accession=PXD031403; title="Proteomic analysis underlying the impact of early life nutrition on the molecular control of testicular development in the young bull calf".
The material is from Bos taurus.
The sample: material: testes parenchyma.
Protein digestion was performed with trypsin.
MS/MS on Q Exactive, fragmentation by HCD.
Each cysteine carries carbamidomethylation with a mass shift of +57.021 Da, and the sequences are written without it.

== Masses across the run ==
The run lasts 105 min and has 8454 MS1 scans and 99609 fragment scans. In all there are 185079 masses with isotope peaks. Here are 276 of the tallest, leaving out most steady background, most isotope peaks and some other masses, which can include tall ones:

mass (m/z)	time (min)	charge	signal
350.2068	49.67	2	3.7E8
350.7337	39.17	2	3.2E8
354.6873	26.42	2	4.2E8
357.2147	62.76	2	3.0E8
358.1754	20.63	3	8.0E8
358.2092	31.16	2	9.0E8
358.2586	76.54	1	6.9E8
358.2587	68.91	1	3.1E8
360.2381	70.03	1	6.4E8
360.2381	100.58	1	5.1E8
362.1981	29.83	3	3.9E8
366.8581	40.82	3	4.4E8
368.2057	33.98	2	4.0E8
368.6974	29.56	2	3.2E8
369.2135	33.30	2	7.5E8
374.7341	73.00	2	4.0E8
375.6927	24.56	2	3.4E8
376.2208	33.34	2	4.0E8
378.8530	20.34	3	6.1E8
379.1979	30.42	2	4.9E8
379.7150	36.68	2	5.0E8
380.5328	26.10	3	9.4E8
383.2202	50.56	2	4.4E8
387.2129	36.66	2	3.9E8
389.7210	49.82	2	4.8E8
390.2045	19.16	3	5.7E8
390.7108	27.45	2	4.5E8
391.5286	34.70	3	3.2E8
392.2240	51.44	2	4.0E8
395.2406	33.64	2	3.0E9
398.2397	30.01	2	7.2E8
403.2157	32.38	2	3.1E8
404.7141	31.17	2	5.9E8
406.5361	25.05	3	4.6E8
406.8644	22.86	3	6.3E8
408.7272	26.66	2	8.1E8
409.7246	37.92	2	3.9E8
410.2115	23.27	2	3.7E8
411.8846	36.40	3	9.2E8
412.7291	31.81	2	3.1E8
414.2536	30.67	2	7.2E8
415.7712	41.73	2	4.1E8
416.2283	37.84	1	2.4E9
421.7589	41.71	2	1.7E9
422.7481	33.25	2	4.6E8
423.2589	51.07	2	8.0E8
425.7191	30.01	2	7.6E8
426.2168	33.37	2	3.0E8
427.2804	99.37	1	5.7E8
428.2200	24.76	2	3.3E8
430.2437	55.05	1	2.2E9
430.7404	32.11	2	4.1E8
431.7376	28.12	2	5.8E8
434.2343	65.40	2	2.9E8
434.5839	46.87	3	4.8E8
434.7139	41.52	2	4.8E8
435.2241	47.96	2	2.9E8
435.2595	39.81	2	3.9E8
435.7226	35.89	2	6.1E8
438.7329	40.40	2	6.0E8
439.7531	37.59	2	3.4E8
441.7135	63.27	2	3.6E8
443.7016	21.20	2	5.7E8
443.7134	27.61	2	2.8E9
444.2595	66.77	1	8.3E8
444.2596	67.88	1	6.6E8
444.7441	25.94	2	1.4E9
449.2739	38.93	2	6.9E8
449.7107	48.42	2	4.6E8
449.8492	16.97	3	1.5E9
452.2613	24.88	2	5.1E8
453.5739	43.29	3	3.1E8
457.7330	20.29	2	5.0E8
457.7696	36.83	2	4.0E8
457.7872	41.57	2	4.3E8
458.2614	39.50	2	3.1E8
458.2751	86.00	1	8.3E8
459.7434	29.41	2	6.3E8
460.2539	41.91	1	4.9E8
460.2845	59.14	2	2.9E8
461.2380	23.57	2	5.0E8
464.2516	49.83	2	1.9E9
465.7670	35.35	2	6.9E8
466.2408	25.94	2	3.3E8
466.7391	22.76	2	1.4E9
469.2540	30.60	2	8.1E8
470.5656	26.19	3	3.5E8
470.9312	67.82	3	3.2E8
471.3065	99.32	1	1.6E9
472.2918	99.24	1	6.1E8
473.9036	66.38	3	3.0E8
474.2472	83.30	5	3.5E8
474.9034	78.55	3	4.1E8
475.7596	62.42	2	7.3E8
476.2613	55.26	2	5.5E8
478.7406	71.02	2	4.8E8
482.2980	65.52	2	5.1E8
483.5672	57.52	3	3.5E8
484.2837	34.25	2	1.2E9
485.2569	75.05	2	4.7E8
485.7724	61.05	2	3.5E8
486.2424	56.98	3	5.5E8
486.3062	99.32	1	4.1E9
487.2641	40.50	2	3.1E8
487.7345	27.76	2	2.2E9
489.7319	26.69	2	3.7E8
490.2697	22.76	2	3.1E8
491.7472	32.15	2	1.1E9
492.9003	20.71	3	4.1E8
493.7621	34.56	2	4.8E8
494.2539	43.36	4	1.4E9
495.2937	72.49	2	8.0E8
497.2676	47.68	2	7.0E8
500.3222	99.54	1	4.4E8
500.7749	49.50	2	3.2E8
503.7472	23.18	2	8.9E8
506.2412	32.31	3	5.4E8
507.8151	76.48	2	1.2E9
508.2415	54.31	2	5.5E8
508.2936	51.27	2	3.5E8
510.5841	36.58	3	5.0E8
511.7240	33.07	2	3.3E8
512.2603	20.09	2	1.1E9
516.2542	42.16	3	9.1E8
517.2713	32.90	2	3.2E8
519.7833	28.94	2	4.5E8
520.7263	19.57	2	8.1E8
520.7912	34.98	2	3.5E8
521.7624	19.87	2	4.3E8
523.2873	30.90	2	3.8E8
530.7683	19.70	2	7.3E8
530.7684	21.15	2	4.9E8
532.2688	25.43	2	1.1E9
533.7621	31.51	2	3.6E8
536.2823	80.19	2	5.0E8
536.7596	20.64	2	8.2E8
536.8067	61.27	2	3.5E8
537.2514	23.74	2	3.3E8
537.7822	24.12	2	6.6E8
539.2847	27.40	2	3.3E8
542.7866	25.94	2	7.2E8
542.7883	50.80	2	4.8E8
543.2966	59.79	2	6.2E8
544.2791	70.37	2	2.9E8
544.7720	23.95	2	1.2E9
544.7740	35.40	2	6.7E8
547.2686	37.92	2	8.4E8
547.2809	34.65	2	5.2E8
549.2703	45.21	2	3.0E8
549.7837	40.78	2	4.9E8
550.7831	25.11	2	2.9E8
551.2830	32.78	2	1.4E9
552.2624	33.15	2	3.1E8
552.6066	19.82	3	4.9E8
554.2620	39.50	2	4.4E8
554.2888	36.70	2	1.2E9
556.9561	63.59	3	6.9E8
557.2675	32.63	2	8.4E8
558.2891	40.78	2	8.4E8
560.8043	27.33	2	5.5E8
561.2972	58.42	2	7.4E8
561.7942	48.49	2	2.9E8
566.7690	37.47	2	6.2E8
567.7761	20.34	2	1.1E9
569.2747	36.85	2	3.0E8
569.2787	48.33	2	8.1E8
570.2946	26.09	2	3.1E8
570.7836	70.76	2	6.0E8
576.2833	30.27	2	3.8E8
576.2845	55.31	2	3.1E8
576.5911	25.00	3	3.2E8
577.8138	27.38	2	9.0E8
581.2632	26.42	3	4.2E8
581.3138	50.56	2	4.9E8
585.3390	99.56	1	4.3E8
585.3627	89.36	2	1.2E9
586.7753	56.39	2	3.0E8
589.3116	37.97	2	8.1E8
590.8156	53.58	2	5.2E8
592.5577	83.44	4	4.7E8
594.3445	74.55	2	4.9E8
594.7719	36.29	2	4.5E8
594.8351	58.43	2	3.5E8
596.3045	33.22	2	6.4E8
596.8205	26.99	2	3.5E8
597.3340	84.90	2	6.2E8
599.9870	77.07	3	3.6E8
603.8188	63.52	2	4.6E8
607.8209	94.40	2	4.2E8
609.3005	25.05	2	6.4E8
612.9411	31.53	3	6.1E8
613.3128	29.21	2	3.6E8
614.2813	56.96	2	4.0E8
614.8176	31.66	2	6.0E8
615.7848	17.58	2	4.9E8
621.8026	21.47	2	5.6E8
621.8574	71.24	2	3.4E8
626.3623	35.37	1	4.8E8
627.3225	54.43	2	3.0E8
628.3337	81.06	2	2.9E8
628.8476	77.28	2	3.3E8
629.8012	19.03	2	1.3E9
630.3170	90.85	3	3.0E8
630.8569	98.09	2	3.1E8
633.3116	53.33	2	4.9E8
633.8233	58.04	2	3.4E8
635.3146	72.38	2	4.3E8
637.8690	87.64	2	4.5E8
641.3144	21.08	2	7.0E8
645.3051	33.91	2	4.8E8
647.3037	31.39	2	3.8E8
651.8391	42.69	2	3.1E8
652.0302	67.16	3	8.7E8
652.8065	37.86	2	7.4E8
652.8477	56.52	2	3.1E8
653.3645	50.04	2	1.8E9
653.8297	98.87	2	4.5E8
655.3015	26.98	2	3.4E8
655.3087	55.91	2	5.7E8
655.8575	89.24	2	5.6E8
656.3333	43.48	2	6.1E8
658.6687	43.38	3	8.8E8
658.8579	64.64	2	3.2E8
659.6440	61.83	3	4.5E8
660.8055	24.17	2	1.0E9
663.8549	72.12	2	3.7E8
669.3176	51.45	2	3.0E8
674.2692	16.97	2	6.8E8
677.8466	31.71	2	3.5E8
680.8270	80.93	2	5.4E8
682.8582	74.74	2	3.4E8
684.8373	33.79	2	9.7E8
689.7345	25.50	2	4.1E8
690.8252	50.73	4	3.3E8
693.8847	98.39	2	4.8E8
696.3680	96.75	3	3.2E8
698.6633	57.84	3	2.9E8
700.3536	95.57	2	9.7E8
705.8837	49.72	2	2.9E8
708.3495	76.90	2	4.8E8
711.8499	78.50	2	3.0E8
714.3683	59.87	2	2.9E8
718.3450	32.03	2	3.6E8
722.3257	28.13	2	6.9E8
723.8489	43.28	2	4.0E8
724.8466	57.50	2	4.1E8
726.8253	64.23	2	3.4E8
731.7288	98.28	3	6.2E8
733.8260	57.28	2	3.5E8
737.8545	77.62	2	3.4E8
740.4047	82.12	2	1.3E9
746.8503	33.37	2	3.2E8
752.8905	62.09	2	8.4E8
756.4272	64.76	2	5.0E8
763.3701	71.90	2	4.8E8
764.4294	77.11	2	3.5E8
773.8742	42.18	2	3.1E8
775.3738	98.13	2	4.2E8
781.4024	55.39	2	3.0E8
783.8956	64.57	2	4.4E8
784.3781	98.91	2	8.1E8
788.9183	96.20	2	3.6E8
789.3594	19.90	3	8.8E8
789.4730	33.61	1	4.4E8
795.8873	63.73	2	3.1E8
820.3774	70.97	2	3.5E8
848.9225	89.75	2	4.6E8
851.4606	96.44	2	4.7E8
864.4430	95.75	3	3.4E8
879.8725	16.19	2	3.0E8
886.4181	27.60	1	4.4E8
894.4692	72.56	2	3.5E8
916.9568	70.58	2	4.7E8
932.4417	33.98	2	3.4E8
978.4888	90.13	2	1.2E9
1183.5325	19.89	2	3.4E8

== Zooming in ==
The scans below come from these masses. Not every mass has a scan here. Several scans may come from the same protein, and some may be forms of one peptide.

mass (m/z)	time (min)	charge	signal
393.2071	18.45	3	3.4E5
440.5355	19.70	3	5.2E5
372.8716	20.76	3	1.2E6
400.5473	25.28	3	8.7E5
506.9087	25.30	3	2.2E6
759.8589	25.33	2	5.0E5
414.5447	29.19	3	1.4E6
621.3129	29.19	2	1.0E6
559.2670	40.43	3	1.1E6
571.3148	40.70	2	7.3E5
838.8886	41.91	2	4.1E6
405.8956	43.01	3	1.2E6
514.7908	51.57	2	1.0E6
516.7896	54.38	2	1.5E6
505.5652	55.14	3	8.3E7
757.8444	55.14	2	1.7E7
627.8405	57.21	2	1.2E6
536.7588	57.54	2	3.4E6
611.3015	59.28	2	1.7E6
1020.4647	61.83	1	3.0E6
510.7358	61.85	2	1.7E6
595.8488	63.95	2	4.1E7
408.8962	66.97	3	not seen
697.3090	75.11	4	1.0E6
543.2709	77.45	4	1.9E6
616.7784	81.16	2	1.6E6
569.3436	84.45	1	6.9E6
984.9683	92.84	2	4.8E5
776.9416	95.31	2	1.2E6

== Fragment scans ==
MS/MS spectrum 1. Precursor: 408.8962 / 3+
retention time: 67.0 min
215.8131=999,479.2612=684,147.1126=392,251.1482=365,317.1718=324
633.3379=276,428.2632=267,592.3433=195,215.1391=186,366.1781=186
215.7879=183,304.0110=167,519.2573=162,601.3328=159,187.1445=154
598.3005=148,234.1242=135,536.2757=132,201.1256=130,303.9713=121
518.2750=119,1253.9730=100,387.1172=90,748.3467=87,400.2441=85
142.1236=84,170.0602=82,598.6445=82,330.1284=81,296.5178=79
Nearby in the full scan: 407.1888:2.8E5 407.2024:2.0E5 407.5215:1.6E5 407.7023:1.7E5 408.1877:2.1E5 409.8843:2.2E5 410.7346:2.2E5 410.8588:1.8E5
Explained peaks: 147.11 -> y1 | 536.28 -> y4 | 633.34 -> y5 | 317.17 -> y5^2 | 251.15 -> b2 | 479.26 -> b4 | 592.34 -> b5 | 518.28 -> y4-18 | 519.26 -> y4-17 | 366.18 -> int(HLD)
Ranked matches: {"IHLDLPQNFK": 0.99}
From: E3 ubiquitin-protein ligase RNF14 (RNF14, A0A3Q1LRV8)

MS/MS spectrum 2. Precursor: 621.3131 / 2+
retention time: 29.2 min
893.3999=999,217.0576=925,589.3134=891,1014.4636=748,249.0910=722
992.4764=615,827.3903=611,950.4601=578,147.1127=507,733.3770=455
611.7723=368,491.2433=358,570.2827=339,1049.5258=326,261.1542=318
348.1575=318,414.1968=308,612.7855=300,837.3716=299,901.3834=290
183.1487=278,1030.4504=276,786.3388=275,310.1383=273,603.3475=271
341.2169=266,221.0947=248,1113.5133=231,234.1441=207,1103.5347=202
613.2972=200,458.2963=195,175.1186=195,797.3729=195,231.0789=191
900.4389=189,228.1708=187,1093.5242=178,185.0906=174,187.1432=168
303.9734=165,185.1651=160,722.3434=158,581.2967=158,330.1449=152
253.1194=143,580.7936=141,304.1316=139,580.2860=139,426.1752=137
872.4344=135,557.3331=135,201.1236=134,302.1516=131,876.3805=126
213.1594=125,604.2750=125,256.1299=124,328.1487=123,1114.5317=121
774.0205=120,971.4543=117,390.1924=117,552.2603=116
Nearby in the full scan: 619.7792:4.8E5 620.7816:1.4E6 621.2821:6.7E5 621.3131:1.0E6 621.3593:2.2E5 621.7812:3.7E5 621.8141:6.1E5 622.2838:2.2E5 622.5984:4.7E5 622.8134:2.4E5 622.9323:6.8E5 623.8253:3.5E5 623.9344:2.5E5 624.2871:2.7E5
Explained peaks: 147.11 -> y1 | 786.34 -> y7 | 901.38 -> y8 | 1014.46 -> y9 | 1113.51 -> y10 | 228.17 -> b2 | 722.34 -> y7-64 | 837.37 -> y8-64 | 950.46 -> y9-64 | 1049.53 -> y10-64 | 589.31 -> precursor-64^2
Ranked matches: {"KVLDSFSNGM(ox)K": 0.90}
From: Hemoglobin subunit beta (HBB, P02070) (or a close relative)
Likely also present: M(ox)TVCLETENK, 2+, precursor 620.78. Ions: 249.09 -> b2 | 261.15 -> y2 | 348.16 -> b3 | 491.24 -> y4 | 733.38 -> y6 | 893.40 -> y7 | 992.48 -> y8 | 1093.52 -> y9

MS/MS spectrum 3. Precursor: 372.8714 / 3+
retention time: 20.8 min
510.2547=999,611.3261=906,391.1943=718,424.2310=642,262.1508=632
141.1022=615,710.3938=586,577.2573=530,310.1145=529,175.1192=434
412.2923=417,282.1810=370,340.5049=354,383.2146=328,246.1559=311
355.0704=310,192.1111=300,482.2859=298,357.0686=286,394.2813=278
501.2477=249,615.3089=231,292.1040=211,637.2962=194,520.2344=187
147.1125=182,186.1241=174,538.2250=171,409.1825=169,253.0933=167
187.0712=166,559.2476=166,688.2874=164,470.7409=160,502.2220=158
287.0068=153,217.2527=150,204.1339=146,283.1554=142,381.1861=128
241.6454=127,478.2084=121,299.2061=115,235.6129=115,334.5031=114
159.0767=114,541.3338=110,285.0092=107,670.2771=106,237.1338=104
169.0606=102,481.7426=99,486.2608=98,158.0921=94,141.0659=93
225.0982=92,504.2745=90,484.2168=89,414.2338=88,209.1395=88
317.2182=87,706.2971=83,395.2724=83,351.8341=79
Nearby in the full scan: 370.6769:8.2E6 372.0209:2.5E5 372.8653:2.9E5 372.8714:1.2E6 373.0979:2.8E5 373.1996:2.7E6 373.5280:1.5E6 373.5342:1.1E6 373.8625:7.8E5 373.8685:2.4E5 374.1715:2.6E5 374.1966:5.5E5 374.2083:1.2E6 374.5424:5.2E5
Explained peaks: 147.11 -> y1 | 204.13 -> y2 | 317.22 -> y3 | 615.31 -> b5 | 186.12 -> y2-18 | 299.21 -> y3-18 | 414.23 -> y4-17
Ranked matches: {"LRETDANLGK": 0.80, "GKGLQELESR": 0.15}
The fragments do not clearly separate these candidates.
From: Vesicle transport through interaction with t-SNAREs 1A (VTI1A, A0AAA9S2Q2), if the peptide is right

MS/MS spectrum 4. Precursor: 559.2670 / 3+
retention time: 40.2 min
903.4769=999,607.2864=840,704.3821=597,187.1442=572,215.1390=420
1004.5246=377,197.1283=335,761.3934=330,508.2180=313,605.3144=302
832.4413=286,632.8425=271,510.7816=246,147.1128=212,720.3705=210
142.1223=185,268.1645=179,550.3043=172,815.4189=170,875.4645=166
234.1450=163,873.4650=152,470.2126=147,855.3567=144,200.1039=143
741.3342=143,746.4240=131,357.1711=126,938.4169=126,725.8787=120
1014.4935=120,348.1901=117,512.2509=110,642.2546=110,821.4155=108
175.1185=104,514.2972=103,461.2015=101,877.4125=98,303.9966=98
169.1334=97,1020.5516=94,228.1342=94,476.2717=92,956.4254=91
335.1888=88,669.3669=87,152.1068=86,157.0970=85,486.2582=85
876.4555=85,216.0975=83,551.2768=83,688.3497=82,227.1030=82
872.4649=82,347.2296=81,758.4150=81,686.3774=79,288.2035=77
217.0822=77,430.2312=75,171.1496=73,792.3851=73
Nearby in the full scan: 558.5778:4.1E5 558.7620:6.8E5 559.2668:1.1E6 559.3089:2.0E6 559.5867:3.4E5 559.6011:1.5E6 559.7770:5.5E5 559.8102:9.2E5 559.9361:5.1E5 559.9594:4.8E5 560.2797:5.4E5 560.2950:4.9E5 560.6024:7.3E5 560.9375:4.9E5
Explained peaks: 147.11 -> y1 | 234.15 -> y2 | 348.19 -> y3 | 508.22 -> y4 | 607.29 -> y5 | 720.37 -> y6 | 821.42 -> y7 | 470.21 -> b4 | 642.25 -> b6 | 741.33 -> b7 | 956.43 -> b9 | 938.42 -> b9-18
Ranked matches: {"FNAHGDVNTIVCNSK": 0.99}
From: Galectin-1 (LGALS1, P11116)

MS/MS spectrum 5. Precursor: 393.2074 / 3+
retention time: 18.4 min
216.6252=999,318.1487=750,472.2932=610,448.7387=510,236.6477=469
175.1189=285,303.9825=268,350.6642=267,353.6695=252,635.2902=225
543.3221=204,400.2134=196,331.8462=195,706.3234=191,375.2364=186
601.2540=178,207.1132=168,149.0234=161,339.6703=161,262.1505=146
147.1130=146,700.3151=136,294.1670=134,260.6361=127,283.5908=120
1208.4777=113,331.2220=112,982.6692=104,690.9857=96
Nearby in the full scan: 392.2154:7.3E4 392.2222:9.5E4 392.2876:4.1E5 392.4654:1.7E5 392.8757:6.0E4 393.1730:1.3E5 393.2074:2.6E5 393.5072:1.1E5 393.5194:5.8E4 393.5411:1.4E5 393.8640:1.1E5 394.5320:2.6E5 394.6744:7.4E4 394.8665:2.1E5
Explained peaks: 175.12 -> y1 | 262.15 -> y2 | 375.24 -> y3 | 472.29 -> y4 | 236.65 -> y4^2 | 543.32 -> y5 | 294.17 -> b2 | 260.64 -> b4^2 | 635.29 -> b5 | 318.15 -> b5^2 | 706.32 -> b6 | 353.67 -> b6^2
Ranked matches: {"HRPEDAPLSR": 0.99}
From: phosphatidylinositol-3,4,5-trisphosphate 5-phosphatase (INPP5D, A7MBK3)

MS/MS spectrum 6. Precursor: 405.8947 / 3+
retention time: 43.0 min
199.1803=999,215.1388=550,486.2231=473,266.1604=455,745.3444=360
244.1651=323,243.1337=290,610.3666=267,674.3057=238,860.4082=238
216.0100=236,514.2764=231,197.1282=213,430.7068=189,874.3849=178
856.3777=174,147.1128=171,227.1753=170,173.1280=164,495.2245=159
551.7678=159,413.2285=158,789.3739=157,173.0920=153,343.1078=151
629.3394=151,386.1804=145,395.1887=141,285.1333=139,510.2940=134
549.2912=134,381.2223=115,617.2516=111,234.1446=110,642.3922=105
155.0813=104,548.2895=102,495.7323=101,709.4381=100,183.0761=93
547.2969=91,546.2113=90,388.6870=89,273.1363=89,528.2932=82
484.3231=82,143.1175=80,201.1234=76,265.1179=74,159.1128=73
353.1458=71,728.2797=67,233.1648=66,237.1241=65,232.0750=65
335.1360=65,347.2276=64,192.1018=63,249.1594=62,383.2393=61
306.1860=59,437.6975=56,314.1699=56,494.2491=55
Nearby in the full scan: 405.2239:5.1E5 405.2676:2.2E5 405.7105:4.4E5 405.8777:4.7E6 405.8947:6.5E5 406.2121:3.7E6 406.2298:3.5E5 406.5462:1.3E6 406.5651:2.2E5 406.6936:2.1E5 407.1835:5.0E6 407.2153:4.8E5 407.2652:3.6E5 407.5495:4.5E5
Explained peaks: 147.11 -> y1 | 383.24 -> y3 | 610.37 -> y5 | 709.44 -> y6 | 243.13 -> b2 | 215.14 -> a2
Ranked matches: {"ELYTVVQHVK": 0.90}
From: Wings apart-like protein homolog (WAPL, E1BGC3)
Likely also present: LLEACTFHKP, 3+, precursor 405.88. Ions: 227.18 -> b2 | 244.17 -> y2 | 381.22 -> y3 | 528.29 -> y4 | 629.34 -> y5 | 789.37 -> y6 | 860.41 -> y7

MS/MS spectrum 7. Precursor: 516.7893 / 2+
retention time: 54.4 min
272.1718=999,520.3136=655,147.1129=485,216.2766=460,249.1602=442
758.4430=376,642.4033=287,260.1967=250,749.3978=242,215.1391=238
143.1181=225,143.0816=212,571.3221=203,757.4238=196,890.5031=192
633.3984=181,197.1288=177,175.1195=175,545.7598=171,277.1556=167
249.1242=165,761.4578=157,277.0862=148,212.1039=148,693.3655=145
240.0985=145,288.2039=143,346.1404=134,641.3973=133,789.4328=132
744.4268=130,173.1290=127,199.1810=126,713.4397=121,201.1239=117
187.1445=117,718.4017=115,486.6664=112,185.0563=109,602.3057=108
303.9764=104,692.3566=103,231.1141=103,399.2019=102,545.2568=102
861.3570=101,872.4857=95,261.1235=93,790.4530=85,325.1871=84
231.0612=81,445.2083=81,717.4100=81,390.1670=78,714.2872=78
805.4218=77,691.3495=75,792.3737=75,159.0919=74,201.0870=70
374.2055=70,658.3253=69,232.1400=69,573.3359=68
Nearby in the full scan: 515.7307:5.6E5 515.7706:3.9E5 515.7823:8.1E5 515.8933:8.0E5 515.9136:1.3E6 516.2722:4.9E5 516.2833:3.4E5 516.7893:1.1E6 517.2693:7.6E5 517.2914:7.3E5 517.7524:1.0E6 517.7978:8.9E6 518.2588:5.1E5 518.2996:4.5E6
Explained peaks: 147.11 -> y1 | 260.20 -> y2 | 520.31 -> y4 | 633.40 -> y5 | 761.46 -> y6 | 890.50 -> y7 | 143.08 -> b2 | 744.43 -> y6-17 | 872.49 -> y7-18 | 374.21 -> int(LPY)
Ranked matches: {"AAEQLPYLK": 0.99}
From: 6-phosphofructo-2-kinase/fructose-2,6-biphosphatase 4 (PFKFB4, A0AAA9TI21)

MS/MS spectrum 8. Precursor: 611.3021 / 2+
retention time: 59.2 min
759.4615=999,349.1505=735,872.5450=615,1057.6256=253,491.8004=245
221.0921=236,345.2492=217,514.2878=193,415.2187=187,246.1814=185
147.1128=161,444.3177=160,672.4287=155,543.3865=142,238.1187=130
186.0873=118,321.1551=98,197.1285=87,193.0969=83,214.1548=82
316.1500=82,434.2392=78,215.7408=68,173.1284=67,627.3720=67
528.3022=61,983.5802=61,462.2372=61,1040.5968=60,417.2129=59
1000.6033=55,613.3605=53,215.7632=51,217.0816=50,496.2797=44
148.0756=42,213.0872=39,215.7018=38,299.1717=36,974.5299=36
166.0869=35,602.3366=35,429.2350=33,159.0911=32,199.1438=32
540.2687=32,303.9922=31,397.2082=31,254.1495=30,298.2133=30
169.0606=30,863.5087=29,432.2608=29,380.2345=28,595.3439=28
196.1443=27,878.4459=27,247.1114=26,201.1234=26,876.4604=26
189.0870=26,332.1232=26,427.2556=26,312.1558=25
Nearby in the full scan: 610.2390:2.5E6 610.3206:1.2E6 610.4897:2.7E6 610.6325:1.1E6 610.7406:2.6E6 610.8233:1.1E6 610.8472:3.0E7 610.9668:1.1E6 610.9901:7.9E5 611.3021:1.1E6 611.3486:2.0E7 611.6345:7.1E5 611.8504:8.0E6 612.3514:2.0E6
Explained peaks: no ion series assigned
Ranked matches: unknown
A peptide near this m/z would explain some peaks: YGQISEVVVVK, 2+, precursor 610.85. Ions: 147.11 -> y1 | 221.09 -> b2 | 246.18 -> y2 | 345.25 -> y3 | 349.15 -> b3 | 444.32 -> y4 | 462.24 -> b4 | 543.39 -> y5 | 672.43 -> y6 | 759.46 -> y7 | 872.55 -> y8 | 1000.60 -> y9 | 1057.63 -> y10

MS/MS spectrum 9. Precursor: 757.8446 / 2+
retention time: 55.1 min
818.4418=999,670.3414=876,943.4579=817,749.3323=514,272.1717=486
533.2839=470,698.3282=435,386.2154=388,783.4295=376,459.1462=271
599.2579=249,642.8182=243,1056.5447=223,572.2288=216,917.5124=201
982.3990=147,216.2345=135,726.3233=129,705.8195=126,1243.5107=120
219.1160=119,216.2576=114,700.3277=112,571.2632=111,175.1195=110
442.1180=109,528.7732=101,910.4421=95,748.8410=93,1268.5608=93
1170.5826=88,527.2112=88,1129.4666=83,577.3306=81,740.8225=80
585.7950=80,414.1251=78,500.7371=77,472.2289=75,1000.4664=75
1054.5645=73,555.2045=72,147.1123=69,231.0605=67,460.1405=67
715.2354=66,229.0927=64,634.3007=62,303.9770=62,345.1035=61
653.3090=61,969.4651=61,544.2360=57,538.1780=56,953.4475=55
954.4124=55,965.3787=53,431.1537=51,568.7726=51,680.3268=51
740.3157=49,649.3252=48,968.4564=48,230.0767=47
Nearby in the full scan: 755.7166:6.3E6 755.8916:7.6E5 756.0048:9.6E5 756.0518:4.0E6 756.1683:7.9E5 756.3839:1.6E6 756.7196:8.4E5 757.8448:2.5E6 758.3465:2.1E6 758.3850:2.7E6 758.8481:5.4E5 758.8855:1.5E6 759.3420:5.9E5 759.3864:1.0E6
Explained peaks: 175.12 -> y1 | 272.17 -> y2 | 386.22 -> y3 | 533.28 -> y4 | 670.34 -> y5 | 783.43 -> y6 | 943.46 -> y7 | 472.23 -> y7^2 | 1056.54 -> y8 | 528.77 -> y8^2 | 1170.58 -> y9 | 585.80 -> y9^2 | 642.82 -> y10^2 | 700.33 -> y11^2 | 231.06 -> b2 | 345.10 -> b3 | 459.15 -> b4 | 572.23 -> b5 | 982.40 -> b8 | 1129.47 -> b9 | 1243.51 -> b10 | 653.31 -> y5-17 | 634.30 -> y10-17^2 | 442.12 -> b4-17 | 555.20 -> b5-17 | 715.24 -> b6-17 | 965.38 -> b8-17 | 431.15 -> a4 | 544.24 -> a5 | 954.41 -> a8 | 748.84 -> precursor-18^2 | 749.33 -> precursor-17^2 | 229.09 -> int(NN) | 230.08 -> int(DN)
Ranked matches: {"DDNNLCLHFNPR": 0.99}
From: Galectin-1 (LGALS1, P11116)
Likely also present: FADQHVPGSPFSVK, 2+, precursor 758.38. Ions: 147.11 -> y1 | 577.33 -> y5 | 599.26 -> b5 | 698.33 -> b6 | 818.44 -> y8 | 917.51 -> y9 | 1054.56 -> y10

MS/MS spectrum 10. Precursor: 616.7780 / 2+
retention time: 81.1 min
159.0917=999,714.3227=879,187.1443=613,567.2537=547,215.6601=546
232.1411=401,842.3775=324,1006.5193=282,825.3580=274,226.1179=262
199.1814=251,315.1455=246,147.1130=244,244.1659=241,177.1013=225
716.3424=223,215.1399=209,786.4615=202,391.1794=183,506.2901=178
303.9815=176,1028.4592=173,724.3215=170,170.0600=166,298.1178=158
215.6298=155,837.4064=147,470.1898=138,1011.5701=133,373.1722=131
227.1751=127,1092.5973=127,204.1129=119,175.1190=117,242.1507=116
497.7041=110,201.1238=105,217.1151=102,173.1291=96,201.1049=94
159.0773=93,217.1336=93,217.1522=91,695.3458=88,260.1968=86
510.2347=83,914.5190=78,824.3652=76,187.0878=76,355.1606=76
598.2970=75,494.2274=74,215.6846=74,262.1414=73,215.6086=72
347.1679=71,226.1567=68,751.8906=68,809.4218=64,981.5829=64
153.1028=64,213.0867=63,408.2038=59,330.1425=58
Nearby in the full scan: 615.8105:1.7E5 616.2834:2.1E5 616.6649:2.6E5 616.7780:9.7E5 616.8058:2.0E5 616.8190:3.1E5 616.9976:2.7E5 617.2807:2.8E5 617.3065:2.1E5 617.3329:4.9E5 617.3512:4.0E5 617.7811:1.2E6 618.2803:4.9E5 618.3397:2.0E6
Explained peaks: 175.12 -> y1 | 232.14 -> y2 | 347.17 -> y3 | 510.23 -> y4 | 567.25 -> y5 | 714.32 -> y6 | 842.38 -> y7 | 1028.46 -> y8 | 391.18 -> b3 | 330.14 -> y3-17 | 824.37 -> y7-18 | 825.36 -> y7-17 | 187.09 -> b2-18 | 373.17 -> b3-18 | 177.10 -> a2 | 159.09 -> W immonium
Ranked matches: {"GFWQFGYDGR": 0.99}
From: BOLA class I histocompatibility antigen, alpha chain BL3-7 (P13753)
Likely also present: HEIEGTGLPQAQLLWR, 3+, precursor 616.66. Ions: 786.46 -> y6 | 837.41 -> b8 | 914.52 -> y7 | 1011.57 -> y8

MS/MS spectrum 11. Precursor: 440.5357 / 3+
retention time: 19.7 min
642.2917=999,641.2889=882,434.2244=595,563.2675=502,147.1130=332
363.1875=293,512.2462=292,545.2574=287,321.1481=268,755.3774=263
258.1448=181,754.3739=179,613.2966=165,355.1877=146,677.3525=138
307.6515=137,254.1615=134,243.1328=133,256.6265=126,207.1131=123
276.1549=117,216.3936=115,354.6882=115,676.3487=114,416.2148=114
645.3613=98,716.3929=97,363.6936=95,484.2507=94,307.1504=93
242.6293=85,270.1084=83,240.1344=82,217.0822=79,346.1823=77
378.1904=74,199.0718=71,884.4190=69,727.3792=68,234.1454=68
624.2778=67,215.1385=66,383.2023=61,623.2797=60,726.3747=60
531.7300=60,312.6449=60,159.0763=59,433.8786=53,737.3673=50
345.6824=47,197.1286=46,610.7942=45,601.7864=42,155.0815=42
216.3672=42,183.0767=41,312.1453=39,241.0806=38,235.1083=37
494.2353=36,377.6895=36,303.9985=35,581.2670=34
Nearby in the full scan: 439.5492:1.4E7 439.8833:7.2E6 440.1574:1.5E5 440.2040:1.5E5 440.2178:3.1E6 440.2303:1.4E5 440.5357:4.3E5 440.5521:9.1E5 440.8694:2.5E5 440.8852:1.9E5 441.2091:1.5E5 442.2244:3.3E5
Explained peaks: 147.11 -> y1 | 234.15 -> y2 | 531.73 -> y9^2 | 581.27 -> y10^2 | 159.08 -> b2 | 258.14 -> b3 | 240.13 -> b3-18
Ranked matches: {"SAVSECHLSDSK": 0.90}
From: Family with sequence similarity 135 member A (FAM135A, A0AAA9S7A0)

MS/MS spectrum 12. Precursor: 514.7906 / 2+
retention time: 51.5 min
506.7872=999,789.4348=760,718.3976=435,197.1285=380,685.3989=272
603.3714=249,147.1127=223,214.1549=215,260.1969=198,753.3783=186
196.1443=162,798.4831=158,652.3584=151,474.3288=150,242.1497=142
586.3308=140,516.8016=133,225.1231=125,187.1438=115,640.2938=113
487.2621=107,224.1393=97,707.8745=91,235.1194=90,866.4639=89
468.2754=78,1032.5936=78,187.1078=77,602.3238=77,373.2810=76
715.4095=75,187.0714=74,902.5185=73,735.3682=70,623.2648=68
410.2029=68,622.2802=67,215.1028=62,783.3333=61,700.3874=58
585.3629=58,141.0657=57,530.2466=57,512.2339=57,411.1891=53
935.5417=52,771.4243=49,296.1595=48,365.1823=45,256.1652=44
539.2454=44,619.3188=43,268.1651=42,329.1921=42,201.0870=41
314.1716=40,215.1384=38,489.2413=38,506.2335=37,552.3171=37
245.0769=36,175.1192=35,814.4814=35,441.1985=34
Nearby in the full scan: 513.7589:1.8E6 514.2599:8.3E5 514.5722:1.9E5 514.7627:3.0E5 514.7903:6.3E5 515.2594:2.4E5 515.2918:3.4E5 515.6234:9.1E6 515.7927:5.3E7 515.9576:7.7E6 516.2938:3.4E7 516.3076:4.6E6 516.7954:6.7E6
Explained peaks: 175.12 -> y1 | 489.24 -> y4 | 602.32 -> y5 | 715.41 -> y6 | 814.48 -> y7 | 215.10 -> b2 | 314.17 -> b3 | 296.16 -> b3-18 | 187.11 -> a2
Ranked matches: {"DVVLLEQGR": 0.90}
From: Pyruvate dehydrogenase phosphatase regulatory subunit, mitochondrial (PDPR, O46504)
Likely also present: LQAEAPHIVVGTPGR, 3+, precursor 515.62. Ions: 242.15 -> b2 | 329.19 -> y3 | 487.26 -> y5 | 586.33 -> y6 | 685.40 -> y7 | 798.48 -> y8 | 935.54 -> y9 | 1032.59 -> y10

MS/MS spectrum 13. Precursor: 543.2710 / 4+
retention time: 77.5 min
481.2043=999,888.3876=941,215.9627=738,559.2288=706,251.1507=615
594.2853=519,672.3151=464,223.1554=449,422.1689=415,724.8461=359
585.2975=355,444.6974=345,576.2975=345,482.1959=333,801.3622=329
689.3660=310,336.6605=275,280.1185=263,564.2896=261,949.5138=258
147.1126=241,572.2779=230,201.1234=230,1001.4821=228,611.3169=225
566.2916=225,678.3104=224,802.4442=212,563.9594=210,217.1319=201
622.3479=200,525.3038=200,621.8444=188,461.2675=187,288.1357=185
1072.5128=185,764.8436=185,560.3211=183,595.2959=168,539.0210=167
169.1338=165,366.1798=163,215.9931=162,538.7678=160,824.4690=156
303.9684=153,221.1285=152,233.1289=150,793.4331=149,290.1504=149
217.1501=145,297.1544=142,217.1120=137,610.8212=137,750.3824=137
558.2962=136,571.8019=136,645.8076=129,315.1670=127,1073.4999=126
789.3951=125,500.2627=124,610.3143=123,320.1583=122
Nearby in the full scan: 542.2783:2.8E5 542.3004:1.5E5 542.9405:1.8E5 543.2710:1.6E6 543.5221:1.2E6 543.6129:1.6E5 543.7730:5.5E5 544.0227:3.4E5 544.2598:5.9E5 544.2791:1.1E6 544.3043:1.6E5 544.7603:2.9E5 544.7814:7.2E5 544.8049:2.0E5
Explained peaks: 147.11 -> y1 | 422.17 -> y3 | 559.23 -> y4 | 280.12 -> y4^2 | 672.32 -> y5 | 336.66 -> y5^2 | 801.36 -> y6 | 888.39 -> y7 | 444.70 -> y7^2 | 1001.48 -> y8 | 1072.51 -> y9 | 572.28 -> y10^2 | 645.81 -> y11^2 | 724.85 -> y13^2 | 563.96 -> y15^3 | 251.15 -> b2 | 366.18 -> b3 | 481.20 -> b4 | 594.29 -> b5 | 585.30 -> b11^2 | 500.26 -> b14^3 | 576.30 -> b11-18^2 | 223.16 -> a2 | 566.29 -> a5 | 538.77 -> precursor-18^4 | 539.02 -> precursor-17^4 | 201.12 -> int(LS) | 290.15 -> int(FAA) | 320.16 -> int(TFA) | 564.29 -> y15^3 isotope
Ranked matches: {"HLDDLKGTFAALSELHCDK": 0.99}
From: Hemoglobin subunit beta (HBB, P02070) (or a close relative)

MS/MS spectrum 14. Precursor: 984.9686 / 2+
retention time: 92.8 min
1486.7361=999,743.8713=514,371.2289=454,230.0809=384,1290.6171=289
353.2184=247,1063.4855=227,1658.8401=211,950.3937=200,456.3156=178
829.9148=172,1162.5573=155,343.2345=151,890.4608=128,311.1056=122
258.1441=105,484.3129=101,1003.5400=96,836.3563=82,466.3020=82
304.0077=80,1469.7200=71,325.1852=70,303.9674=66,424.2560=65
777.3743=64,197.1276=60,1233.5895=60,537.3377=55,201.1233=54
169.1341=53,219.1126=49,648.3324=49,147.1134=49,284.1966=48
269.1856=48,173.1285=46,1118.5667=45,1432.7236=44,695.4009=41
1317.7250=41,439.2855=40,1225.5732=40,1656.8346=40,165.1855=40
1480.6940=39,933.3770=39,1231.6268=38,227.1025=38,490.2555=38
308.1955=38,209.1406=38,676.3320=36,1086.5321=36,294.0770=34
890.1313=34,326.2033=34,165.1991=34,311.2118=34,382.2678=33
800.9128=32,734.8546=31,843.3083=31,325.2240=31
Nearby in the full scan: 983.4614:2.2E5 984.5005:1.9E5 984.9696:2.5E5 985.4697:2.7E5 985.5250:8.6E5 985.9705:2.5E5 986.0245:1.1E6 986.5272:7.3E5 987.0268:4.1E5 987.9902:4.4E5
Explained peaks: 147.11 -> y1 | 648.33 -> y5 | 777.37 -> y6 | 890.46 -> y7 | 1003.54 -> y8 | 1317.73 -> y11 | 1432.72 -> y12 | 1658.84 -> y14 | 829.91 -> y14^2 | 311.11 -> b2
Ranked matches: {"YM(ox)PEDSNLILEDVTWK": 0.90}
From: Pyruvate dehydrogenase phosphatase regulatory subunit, mitochondrial (PDPR, O46504)
Likely also present: ISLGLPVGAVINCADNTGAK, 2+, precursor 985.52. Ions: 201.12 -> b2 | 371.23 -> b4 | 484.31 -> b5 | 836.36 -> y8 | 950.39 -> y9 | 1063.49 -> y10 | 1162.56 -> y11 | 1233.59 -> y12 | 1486.74 -> y15 | 1656.83 -> y17

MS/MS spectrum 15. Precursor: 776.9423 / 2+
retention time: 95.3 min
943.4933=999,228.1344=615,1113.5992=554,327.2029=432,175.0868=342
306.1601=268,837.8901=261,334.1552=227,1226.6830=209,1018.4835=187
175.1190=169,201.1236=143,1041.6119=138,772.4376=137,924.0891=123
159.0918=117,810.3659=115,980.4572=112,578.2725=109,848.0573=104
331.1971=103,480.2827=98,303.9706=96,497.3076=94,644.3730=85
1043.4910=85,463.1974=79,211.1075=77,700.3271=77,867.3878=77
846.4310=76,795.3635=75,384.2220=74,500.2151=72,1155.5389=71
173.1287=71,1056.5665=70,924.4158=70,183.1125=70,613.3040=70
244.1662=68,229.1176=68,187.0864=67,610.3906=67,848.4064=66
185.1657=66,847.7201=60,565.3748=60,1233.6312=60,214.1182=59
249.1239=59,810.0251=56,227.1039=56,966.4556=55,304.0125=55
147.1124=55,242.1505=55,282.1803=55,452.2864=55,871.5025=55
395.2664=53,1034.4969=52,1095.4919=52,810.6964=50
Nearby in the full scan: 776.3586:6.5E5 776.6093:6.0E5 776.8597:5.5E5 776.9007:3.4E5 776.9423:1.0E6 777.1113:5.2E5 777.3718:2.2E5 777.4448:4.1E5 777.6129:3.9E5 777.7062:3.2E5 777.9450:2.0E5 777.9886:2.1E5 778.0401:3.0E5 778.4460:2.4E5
Explained peaks: 147.11 -> y1 | 244.17 -> y2 | 331.20 -> y3 | 846.43 -> y7 | 943.49 -> y8 | 1056.57 -> y9 | 1113.60 -> y10 | 1226.68 -> y11 | 228.13 -> b2 | 327.20 -> b3 | 497.31 -> b5 | 610.39 -> b6 | 211.11 -> b2-17 | 480.28 -> b5-17 | 173.13 -> int(IS-28) | 183.11 -> int(IS-18) | 201.12 -> int(IS) | 214.12 -> int(NV) | 384.22 -> int(NVIG) | 500.22 -> int(IPCE) | 613.30 -> int(PCEII)
Ranked matches: {"LNVIGIPCEIISPK": 0.99}
From: Pyruvate dehydrogenase phosphatase regulatory subunit, mitochondrial (PDPR, O46504)

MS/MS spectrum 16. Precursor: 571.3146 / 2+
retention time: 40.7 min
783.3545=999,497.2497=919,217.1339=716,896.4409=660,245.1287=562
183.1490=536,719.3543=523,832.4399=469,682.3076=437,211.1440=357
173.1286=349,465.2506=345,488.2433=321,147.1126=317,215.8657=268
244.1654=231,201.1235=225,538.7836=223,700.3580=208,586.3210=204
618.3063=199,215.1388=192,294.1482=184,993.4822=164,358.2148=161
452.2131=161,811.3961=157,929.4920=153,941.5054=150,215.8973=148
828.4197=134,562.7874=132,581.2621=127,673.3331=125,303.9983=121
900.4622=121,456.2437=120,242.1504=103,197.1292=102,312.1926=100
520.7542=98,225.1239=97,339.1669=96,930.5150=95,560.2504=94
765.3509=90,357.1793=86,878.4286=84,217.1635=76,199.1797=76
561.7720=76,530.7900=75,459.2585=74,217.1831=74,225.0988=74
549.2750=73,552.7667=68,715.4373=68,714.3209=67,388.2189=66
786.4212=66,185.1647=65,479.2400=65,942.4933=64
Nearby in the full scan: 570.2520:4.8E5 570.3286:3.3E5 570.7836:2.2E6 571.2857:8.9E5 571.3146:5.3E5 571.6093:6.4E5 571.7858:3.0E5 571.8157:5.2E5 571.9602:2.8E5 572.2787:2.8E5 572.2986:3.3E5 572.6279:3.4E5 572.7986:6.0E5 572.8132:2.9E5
Explained peaks: 147.11 -> y1 | 586.32 -> y5 | 700.36 -> y6 | 828.42 -> y7 | 941.51 -> y8 | 201.12 -> b2 | 896.44 -> b8 | 811.40 -> y7-17 | 878.43 -> b8-18 | 173.13 -> a2
Ranked matches: {"SLLQNPQDVK": 0.99}
From: Zinc finger protein 318 (ZNF318, F1MJN1)

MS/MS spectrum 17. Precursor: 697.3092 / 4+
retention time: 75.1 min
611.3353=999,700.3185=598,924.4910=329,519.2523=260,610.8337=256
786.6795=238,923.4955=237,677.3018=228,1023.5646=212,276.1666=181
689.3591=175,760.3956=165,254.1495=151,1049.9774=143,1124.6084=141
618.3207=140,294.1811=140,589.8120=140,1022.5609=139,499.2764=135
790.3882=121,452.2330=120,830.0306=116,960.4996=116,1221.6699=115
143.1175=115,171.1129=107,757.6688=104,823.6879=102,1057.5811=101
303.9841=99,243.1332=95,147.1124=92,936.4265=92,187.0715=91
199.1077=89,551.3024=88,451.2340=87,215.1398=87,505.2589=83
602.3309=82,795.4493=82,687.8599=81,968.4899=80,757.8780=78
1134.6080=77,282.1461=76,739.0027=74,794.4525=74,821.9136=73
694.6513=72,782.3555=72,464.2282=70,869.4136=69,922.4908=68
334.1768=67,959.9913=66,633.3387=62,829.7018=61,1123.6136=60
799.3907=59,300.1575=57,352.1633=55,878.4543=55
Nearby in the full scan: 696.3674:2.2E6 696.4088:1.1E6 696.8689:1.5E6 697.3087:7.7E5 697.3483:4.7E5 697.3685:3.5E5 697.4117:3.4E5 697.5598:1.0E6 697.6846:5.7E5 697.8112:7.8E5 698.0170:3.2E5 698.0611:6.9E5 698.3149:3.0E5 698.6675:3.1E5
Explained peaks: no ion series assigned
Ranked matches: unassigned

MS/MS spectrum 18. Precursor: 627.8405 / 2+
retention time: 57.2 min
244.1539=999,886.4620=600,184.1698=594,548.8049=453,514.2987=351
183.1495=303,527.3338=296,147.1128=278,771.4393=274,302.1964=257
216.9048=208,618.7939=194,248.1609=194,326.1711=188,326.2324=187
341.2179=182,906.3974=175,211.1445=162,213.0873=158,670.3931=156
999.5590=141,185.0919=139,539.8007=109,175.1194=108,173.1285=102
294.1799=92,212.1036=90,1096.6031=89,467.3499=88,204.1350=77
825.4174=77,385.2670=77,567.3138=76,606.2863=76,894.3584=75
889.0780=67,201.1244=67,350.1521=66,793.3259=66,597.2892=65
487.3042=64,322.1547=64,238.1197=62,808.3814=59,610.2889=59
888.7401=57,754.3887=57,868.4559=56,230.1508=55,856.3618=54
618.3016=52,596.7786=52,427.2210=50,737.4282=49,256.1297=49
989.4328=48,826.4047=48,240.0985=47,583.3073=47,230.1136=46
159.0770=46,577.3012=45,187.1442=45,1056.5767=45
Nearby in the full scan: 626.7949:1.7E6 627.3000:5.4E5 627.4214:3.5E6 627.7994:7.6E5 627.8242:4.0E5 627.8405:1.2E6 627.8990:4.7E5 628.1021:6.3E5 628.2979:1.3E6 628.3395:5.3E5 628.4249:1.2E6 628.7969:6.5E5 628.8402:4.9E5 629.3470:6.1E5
Explained peaks: 175.12 -> y1 | 514.30 -> y4 | 670.39 -> y6 | 771.44 -> y7 | 886.46 -> y8 | 999.56 -> y9 | 1096.60 -> y10 | 548.80 -> y10^2 | 159.08 -> b2 | 256.13 -> b3 | 868.46 -> y8-18 | 539.80 -> y10-18^2 | 238.12 -> b3-18 | 326.17 -> int(PLD) | 427.22 -> int(TPLD) | 583.31 -> int(PLDTGV)
Ranked matches: {"GTPLDTGVPLER": 0.99}
From: Pyruvate carboxylase, mitochondrial (PC, Q29RK2)

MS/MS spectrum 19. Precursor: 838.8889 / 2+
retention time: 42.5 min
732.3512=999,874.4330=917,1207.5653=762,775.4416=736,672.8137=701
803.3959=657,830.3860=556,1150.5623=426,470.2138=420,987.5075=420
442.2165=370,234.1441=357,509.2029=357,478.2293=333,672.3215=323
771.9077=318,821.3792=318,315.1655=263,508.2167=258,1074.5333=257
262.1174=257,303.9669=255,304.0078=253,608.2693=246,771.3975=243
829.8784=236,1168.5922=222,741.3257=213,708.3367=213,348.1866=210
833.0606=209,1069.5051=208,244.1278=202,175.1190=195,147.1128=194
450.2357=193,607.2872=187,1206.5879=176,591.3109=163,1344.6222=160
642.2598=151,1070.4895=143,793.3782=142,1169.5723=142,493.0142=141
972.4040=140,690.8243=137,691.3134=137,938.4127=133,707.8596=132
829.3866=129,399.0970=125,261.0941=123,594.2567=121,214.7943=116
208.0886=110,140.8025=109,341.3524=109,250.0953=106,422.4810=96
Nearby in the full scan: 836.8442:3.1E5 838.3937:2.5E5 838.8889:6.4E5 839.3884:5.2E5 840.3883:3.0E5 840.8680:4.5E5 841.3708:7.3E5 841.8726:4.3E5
Compared with scan 4, this peptide measures about 0.98 Da heavier. The peaks in common include scan 4's b4, b6, b7, y1 and y2. Shifted by that mass: that scan's y4 to 509.20, y5 to 608.27.
Explained peaks: 147.11 -> y1 | 234.14 -> y2 | 509.20 -> y4 | 608.27 -> y5 | 1207.57 -> y11 | 1344.62 -> y12 | 672.81 -> y12^2 | 708.34 -> y13^2 | 262.12 -> b2 | 470.21 -> b4 | 642.26 -> b6 | 741.33 -> b7 | 1069.51 -> b10 | 938.41 -> b9-18 | 442.22 -> a4 | 829.88 -> precursor-18^2 | 830.39 -> precursor-17^2 | 315.17 -> int(VNT)
Ranked matches: {"FNAHGDVNTIVCN(deam)SK": 0.75, "FNAHGDVN(deam)TIVCNSK": 0.20}
The peaks do not settle the modification site.
From: Galectin-1 (LGALS1, P11116)

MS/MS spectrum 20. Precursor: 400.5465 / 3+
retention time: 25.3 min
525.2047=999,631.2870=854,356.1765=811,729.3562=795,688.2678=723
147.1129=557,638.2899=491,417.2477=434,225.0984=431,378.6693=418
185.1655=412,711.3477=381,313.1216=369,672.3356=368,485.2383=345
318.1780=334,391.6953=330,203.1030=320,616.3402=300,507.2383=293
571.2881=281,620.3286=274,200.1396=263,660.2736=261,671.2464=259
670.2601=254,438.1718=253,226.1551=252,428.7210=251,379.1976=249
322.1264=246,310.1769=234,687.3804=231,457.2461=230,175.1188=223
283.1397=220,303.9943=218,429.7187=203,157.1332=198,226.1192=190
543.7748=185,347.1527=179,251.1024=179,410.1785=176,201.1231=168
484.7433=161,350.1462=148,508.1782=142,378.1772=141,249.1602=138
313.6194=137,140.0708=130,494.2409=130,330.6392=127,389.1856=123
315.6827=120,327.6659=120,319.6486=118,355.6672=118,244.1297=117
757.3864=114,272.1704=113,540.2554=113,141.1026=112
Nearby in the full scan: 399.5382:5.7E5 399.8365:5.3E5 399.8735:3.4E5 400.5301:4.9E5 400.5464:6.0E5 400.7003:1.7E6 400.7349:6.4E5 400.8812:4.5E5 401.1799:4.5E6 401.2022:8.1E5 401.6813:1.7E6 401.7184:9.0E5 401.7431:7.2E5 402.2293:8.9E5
Explained peaks: 147.11 -> y1 | 507.24 -> y5 | 620.33 -> y6 | 757.39 -> y7 | 379.20 -> y7^2 | 429.72 -> y8^2 | 494.24 -> y9^2 | 543.77 -> y10^2 | 485.24 -> y9-18^2 | 185.17 -> a2
Ranked matches: {"LVETHLGESSK": 0.99}
From: Zinc finger protein 318 (ZNF318, F1MJN1)

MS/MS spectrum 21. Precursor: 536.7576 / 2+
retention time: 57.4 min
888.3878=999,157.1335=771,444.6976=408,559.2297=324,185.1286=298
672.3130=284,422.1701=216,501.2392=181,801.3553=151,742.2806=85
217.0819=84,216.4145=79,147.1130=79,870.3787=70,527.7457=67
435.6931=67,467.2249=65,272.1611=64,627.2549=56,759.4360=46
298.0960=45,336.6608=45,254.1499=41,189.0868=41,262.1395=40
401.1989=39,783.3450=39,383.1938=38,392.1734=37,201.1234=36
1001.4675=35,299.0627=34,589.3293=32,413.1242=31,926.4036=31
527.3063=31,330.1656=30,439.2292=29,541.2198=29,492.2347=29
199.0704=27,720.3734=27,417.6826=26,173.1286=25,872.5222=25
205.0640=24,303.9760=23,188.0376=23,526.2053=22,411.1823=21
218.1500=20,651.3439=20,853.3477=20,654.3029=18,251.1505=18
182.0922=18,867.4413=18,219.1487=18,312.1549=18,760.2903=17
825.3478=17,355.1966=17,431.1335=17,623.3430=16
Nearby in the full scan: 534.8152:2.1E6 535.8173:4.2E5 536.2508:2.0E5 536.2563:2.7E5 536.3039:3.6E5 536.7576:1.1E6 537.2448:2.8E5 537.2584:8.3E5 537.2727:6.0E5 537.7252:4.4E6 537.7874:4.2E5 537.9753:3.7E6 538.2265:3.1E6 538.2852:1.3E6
Relative to scan 13, this peptide measures about 1097.55 Da lighter. The peaks in common include that scan's y3, y4, y5, y5^2, y6, y7, y7^2 and y8.
Explained peaks: 147.11 -> y1 | 262.14 -> y2 | 422.17 -> y3 | 559.23 -> y4 | 672.31 -> y5 | 336.66 -> y5^2 | 801.36 -> y6 | 888.39 -> y7 | 444.70 -> y7^2 | 1001.47 -> y8 | 501.24 -> y8^2 | 185.13 -> b2 | 272.16 -> b3 | 401.20 -> b4 | 651.34 -> b6 | 926.40 -> b8 | 541.22 -> y4-18 | 654.30 -> y5-18 | 783.35 -> y6-18 | 392.17 -> y6-18^2 | 870.38 -> y7-18 | 435.69 -> y7-18^2 | 492.23 -> y8-18^2 | 254.15 -> b3-18 | 383.19 -> b4-18 | 157.13 -> a2 | 173.13 -> int(LS-28) | 189.09 -> int(SE-28) | 199.07 -> int(SE-18) | 201.12 -> int(LS) | 217.08 -> int(SE) | 251.15 -> int(LH) | 298.10 -> int(HC) | 312.15 -> int(LSE-18) | 330.17 -> int(LSE) | 411.18 -> int(LHC) | 413.12 -> int(HCD) | 467.22 -> int(SELH) | 526.21 -> int(LHCD)
Ranked matches: {"ALSELHCDK": 0.99}
From: Hemoglobin subunit beta (HBB, P02070) (or a close relative)

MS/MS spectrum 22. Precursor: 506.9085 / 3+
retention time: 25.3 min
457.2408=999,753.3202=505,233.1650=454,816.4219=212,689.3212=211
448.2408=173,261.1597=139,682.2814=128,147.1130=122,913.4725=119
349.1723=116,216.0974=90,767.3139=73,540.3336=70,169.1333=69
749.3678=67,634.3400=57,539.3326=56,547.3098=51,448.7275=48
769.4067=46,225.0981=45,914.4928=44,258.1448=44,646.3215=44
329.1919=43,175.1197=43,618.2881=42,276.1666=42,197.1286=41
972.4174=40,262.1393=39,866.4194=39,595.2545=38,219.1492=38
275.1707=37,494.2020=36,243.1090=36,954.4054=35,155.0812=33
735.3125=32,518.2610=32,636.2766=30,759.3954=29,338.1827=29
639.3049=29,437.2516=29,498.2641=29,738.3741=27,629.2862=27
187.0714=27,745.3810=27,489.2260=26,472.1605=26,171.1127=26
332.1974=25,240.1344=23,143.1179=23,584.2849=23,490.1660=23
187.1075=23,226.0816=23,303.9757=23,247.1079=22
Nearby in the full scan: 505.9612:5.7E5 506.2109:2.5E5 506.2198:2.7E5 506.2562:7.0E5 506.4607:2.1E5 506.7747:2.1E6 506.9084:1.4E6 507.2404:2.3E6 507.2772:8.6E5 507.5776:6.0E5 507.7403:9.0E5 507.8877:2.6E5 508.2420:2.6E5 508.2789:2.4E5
Explained peaks: 147.11 -> y1 | 262.14 -> y2 | 349.17 -> y3 | 448.24 -> y4 | 547.31 -> y5 | 634.34 -> y6 | 749.37 -> y7 | 338.18 -> b3 | 437.25 -> b4 | 584.28 -> b5 | 972.42 -> b9 | 954.41 -> b9-18
Ranked matches: {"ISHVM(ox)GEDSVVSDK": 0.99}
From: Wings apart-like protein homolog (WAPL, E1BGC3)

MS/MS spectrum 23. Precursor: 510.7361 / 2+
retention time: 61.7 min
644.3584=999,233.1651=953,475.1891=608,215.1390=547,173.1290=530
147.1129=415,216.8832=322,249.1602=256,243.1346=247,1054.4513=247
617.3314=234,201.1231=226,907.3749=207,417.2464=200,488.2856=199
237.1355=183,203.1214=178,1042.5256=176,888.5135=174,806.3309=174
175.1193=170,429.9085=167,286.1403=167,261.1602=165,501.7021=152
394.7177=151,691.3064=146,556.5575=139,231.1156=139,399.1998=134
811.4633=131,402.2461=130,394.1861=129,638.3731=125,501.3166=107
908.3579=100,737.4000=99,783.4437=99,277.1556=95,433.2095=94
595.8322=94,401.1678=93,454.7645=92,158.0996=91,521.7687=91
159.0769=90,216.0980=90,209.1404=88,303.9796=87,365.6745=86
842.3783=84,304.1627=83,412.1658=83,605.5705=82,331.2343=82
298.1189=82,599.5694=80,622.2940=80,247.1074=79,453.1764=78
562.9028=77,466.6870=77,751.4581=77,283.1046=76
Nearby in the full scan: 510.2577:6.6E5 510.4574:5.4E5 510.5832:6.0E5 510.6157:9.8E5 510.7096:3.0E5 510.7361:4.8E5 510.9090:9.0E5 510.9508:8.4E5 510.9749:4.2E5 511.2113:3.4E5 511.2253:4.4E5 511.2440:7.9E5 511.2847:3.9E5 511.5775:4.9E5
Explained peaks: 147.11 -> y1 | 691.31 -> y5 | 806.33 -> y6 | 907.37 -> y7 | 215.14 -> b2
Ranked matches: {"LTDWDENK": 0.90}
From: Zinc finger protein 318 (ZNF318, F1MJN1)

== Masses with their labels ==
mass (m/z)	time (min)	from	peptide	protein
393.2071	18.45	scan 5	HRPEDAPLSR	INPP5D
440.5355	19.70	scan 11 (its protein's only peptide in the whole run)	SAVSECHLSDSK	FAM135A (rests on one peptide)
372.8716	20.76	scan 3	LRETDANLGK (uncertain)	VTI1A, if the peptide is right
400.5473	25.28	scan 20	LVETHLGESSK	ZNF318
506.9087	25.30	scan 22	ISHVM(ox)GEDSVVSDK	WAPL
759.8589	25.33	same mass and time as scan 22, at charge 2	ISHVM(ox)GEDSVVSDK	WAPL
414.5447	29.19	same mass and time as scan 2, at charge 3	KVLDSFSNGM(ox)K	HBB (or a close relative)
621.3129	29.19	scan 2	KVLDSFSNGM(ox)K	HBB (or a close relative)
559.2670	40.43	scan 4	FNAHGDVNTIVCNSK	LGALS1
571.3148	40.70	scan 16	SLLQNPQDVK	ZNF318
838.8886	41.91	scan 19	FNAHGDVNTIVCN(deam)SK (site uncertain)	LGALS1
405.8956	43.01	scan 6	ELYTVVQHVK	WAPL
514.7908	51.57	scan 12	DVVLLEQGR	PDPR
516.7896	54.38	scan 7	AAEQLPYLK	PFKFB4
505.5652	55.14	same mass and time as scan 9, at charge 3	DDNNLCLHFNPR	LGALS1
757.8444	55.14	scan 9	DDNNLCLHFNPR	LGALS1
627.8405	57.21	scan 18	GTPLDTGVPLER	PC
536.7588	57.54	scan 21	ALSELHCDK	HBB (or a close relative)
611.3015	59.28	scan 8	unknown	-
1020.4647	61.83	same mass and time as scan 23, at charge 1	LTDWDENK	ZNF318
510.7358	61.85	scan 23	LTDWDENK	ZNF318
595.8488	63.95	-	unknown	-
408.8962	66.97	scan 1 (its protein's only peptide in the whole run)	IHLDLPQNFK	RNF14 (rests on one peptide)
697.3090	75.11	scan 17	unknown	-
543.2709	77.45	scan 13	HLDDLKGTFAALSELHCDK	HBB (or a close relative)
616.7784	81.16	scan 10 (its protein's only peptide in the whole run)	GFWQFGYDGR	BOLA class I histocompatibility antigen, alpha chain BL3-7 (P13753) (rests on one peptide)
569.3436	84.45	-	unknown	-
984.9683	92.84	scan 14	YM(ox)PEDSNLILEDVTWK	PDPR
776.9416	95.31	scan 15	LNVIGIPCEIISPK	PDPR

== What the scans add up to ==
- Scans 2, 13 and 21: 3 peptides of Hemoglobin subunit beta (HBB, P02070). These scans cover residues 65-94 of its 145 residues.
- Scans 4, 9 and 19: 2 peptides of Galectin-1 (LGALS1, P11116). These scans cover residues 38-64 of its 135 residues.
- Scans 6 and 22: 2 peptides of Wings apart-like protein homolog (WAPL, E1BGC3). These scans cover residues 117-130 and 634-643 of its 1193 residues.
- Scans 12, 14 and 15: 3 peptides of Pyruvate dehydrogenase phosphatase regulatory subunit, mitochondrial (PDPR, O46504). These scans cover residues 67-75, 146-159 and 604-619 of its 878 residues.
- Scans 16, 20 and 23: 3 peptides of Zinc finger protein 318 (ZNF318, F1MJN1). These scans cover residues 1794-1804, 1922-1931 and 2001-2008 of its 2323 residues.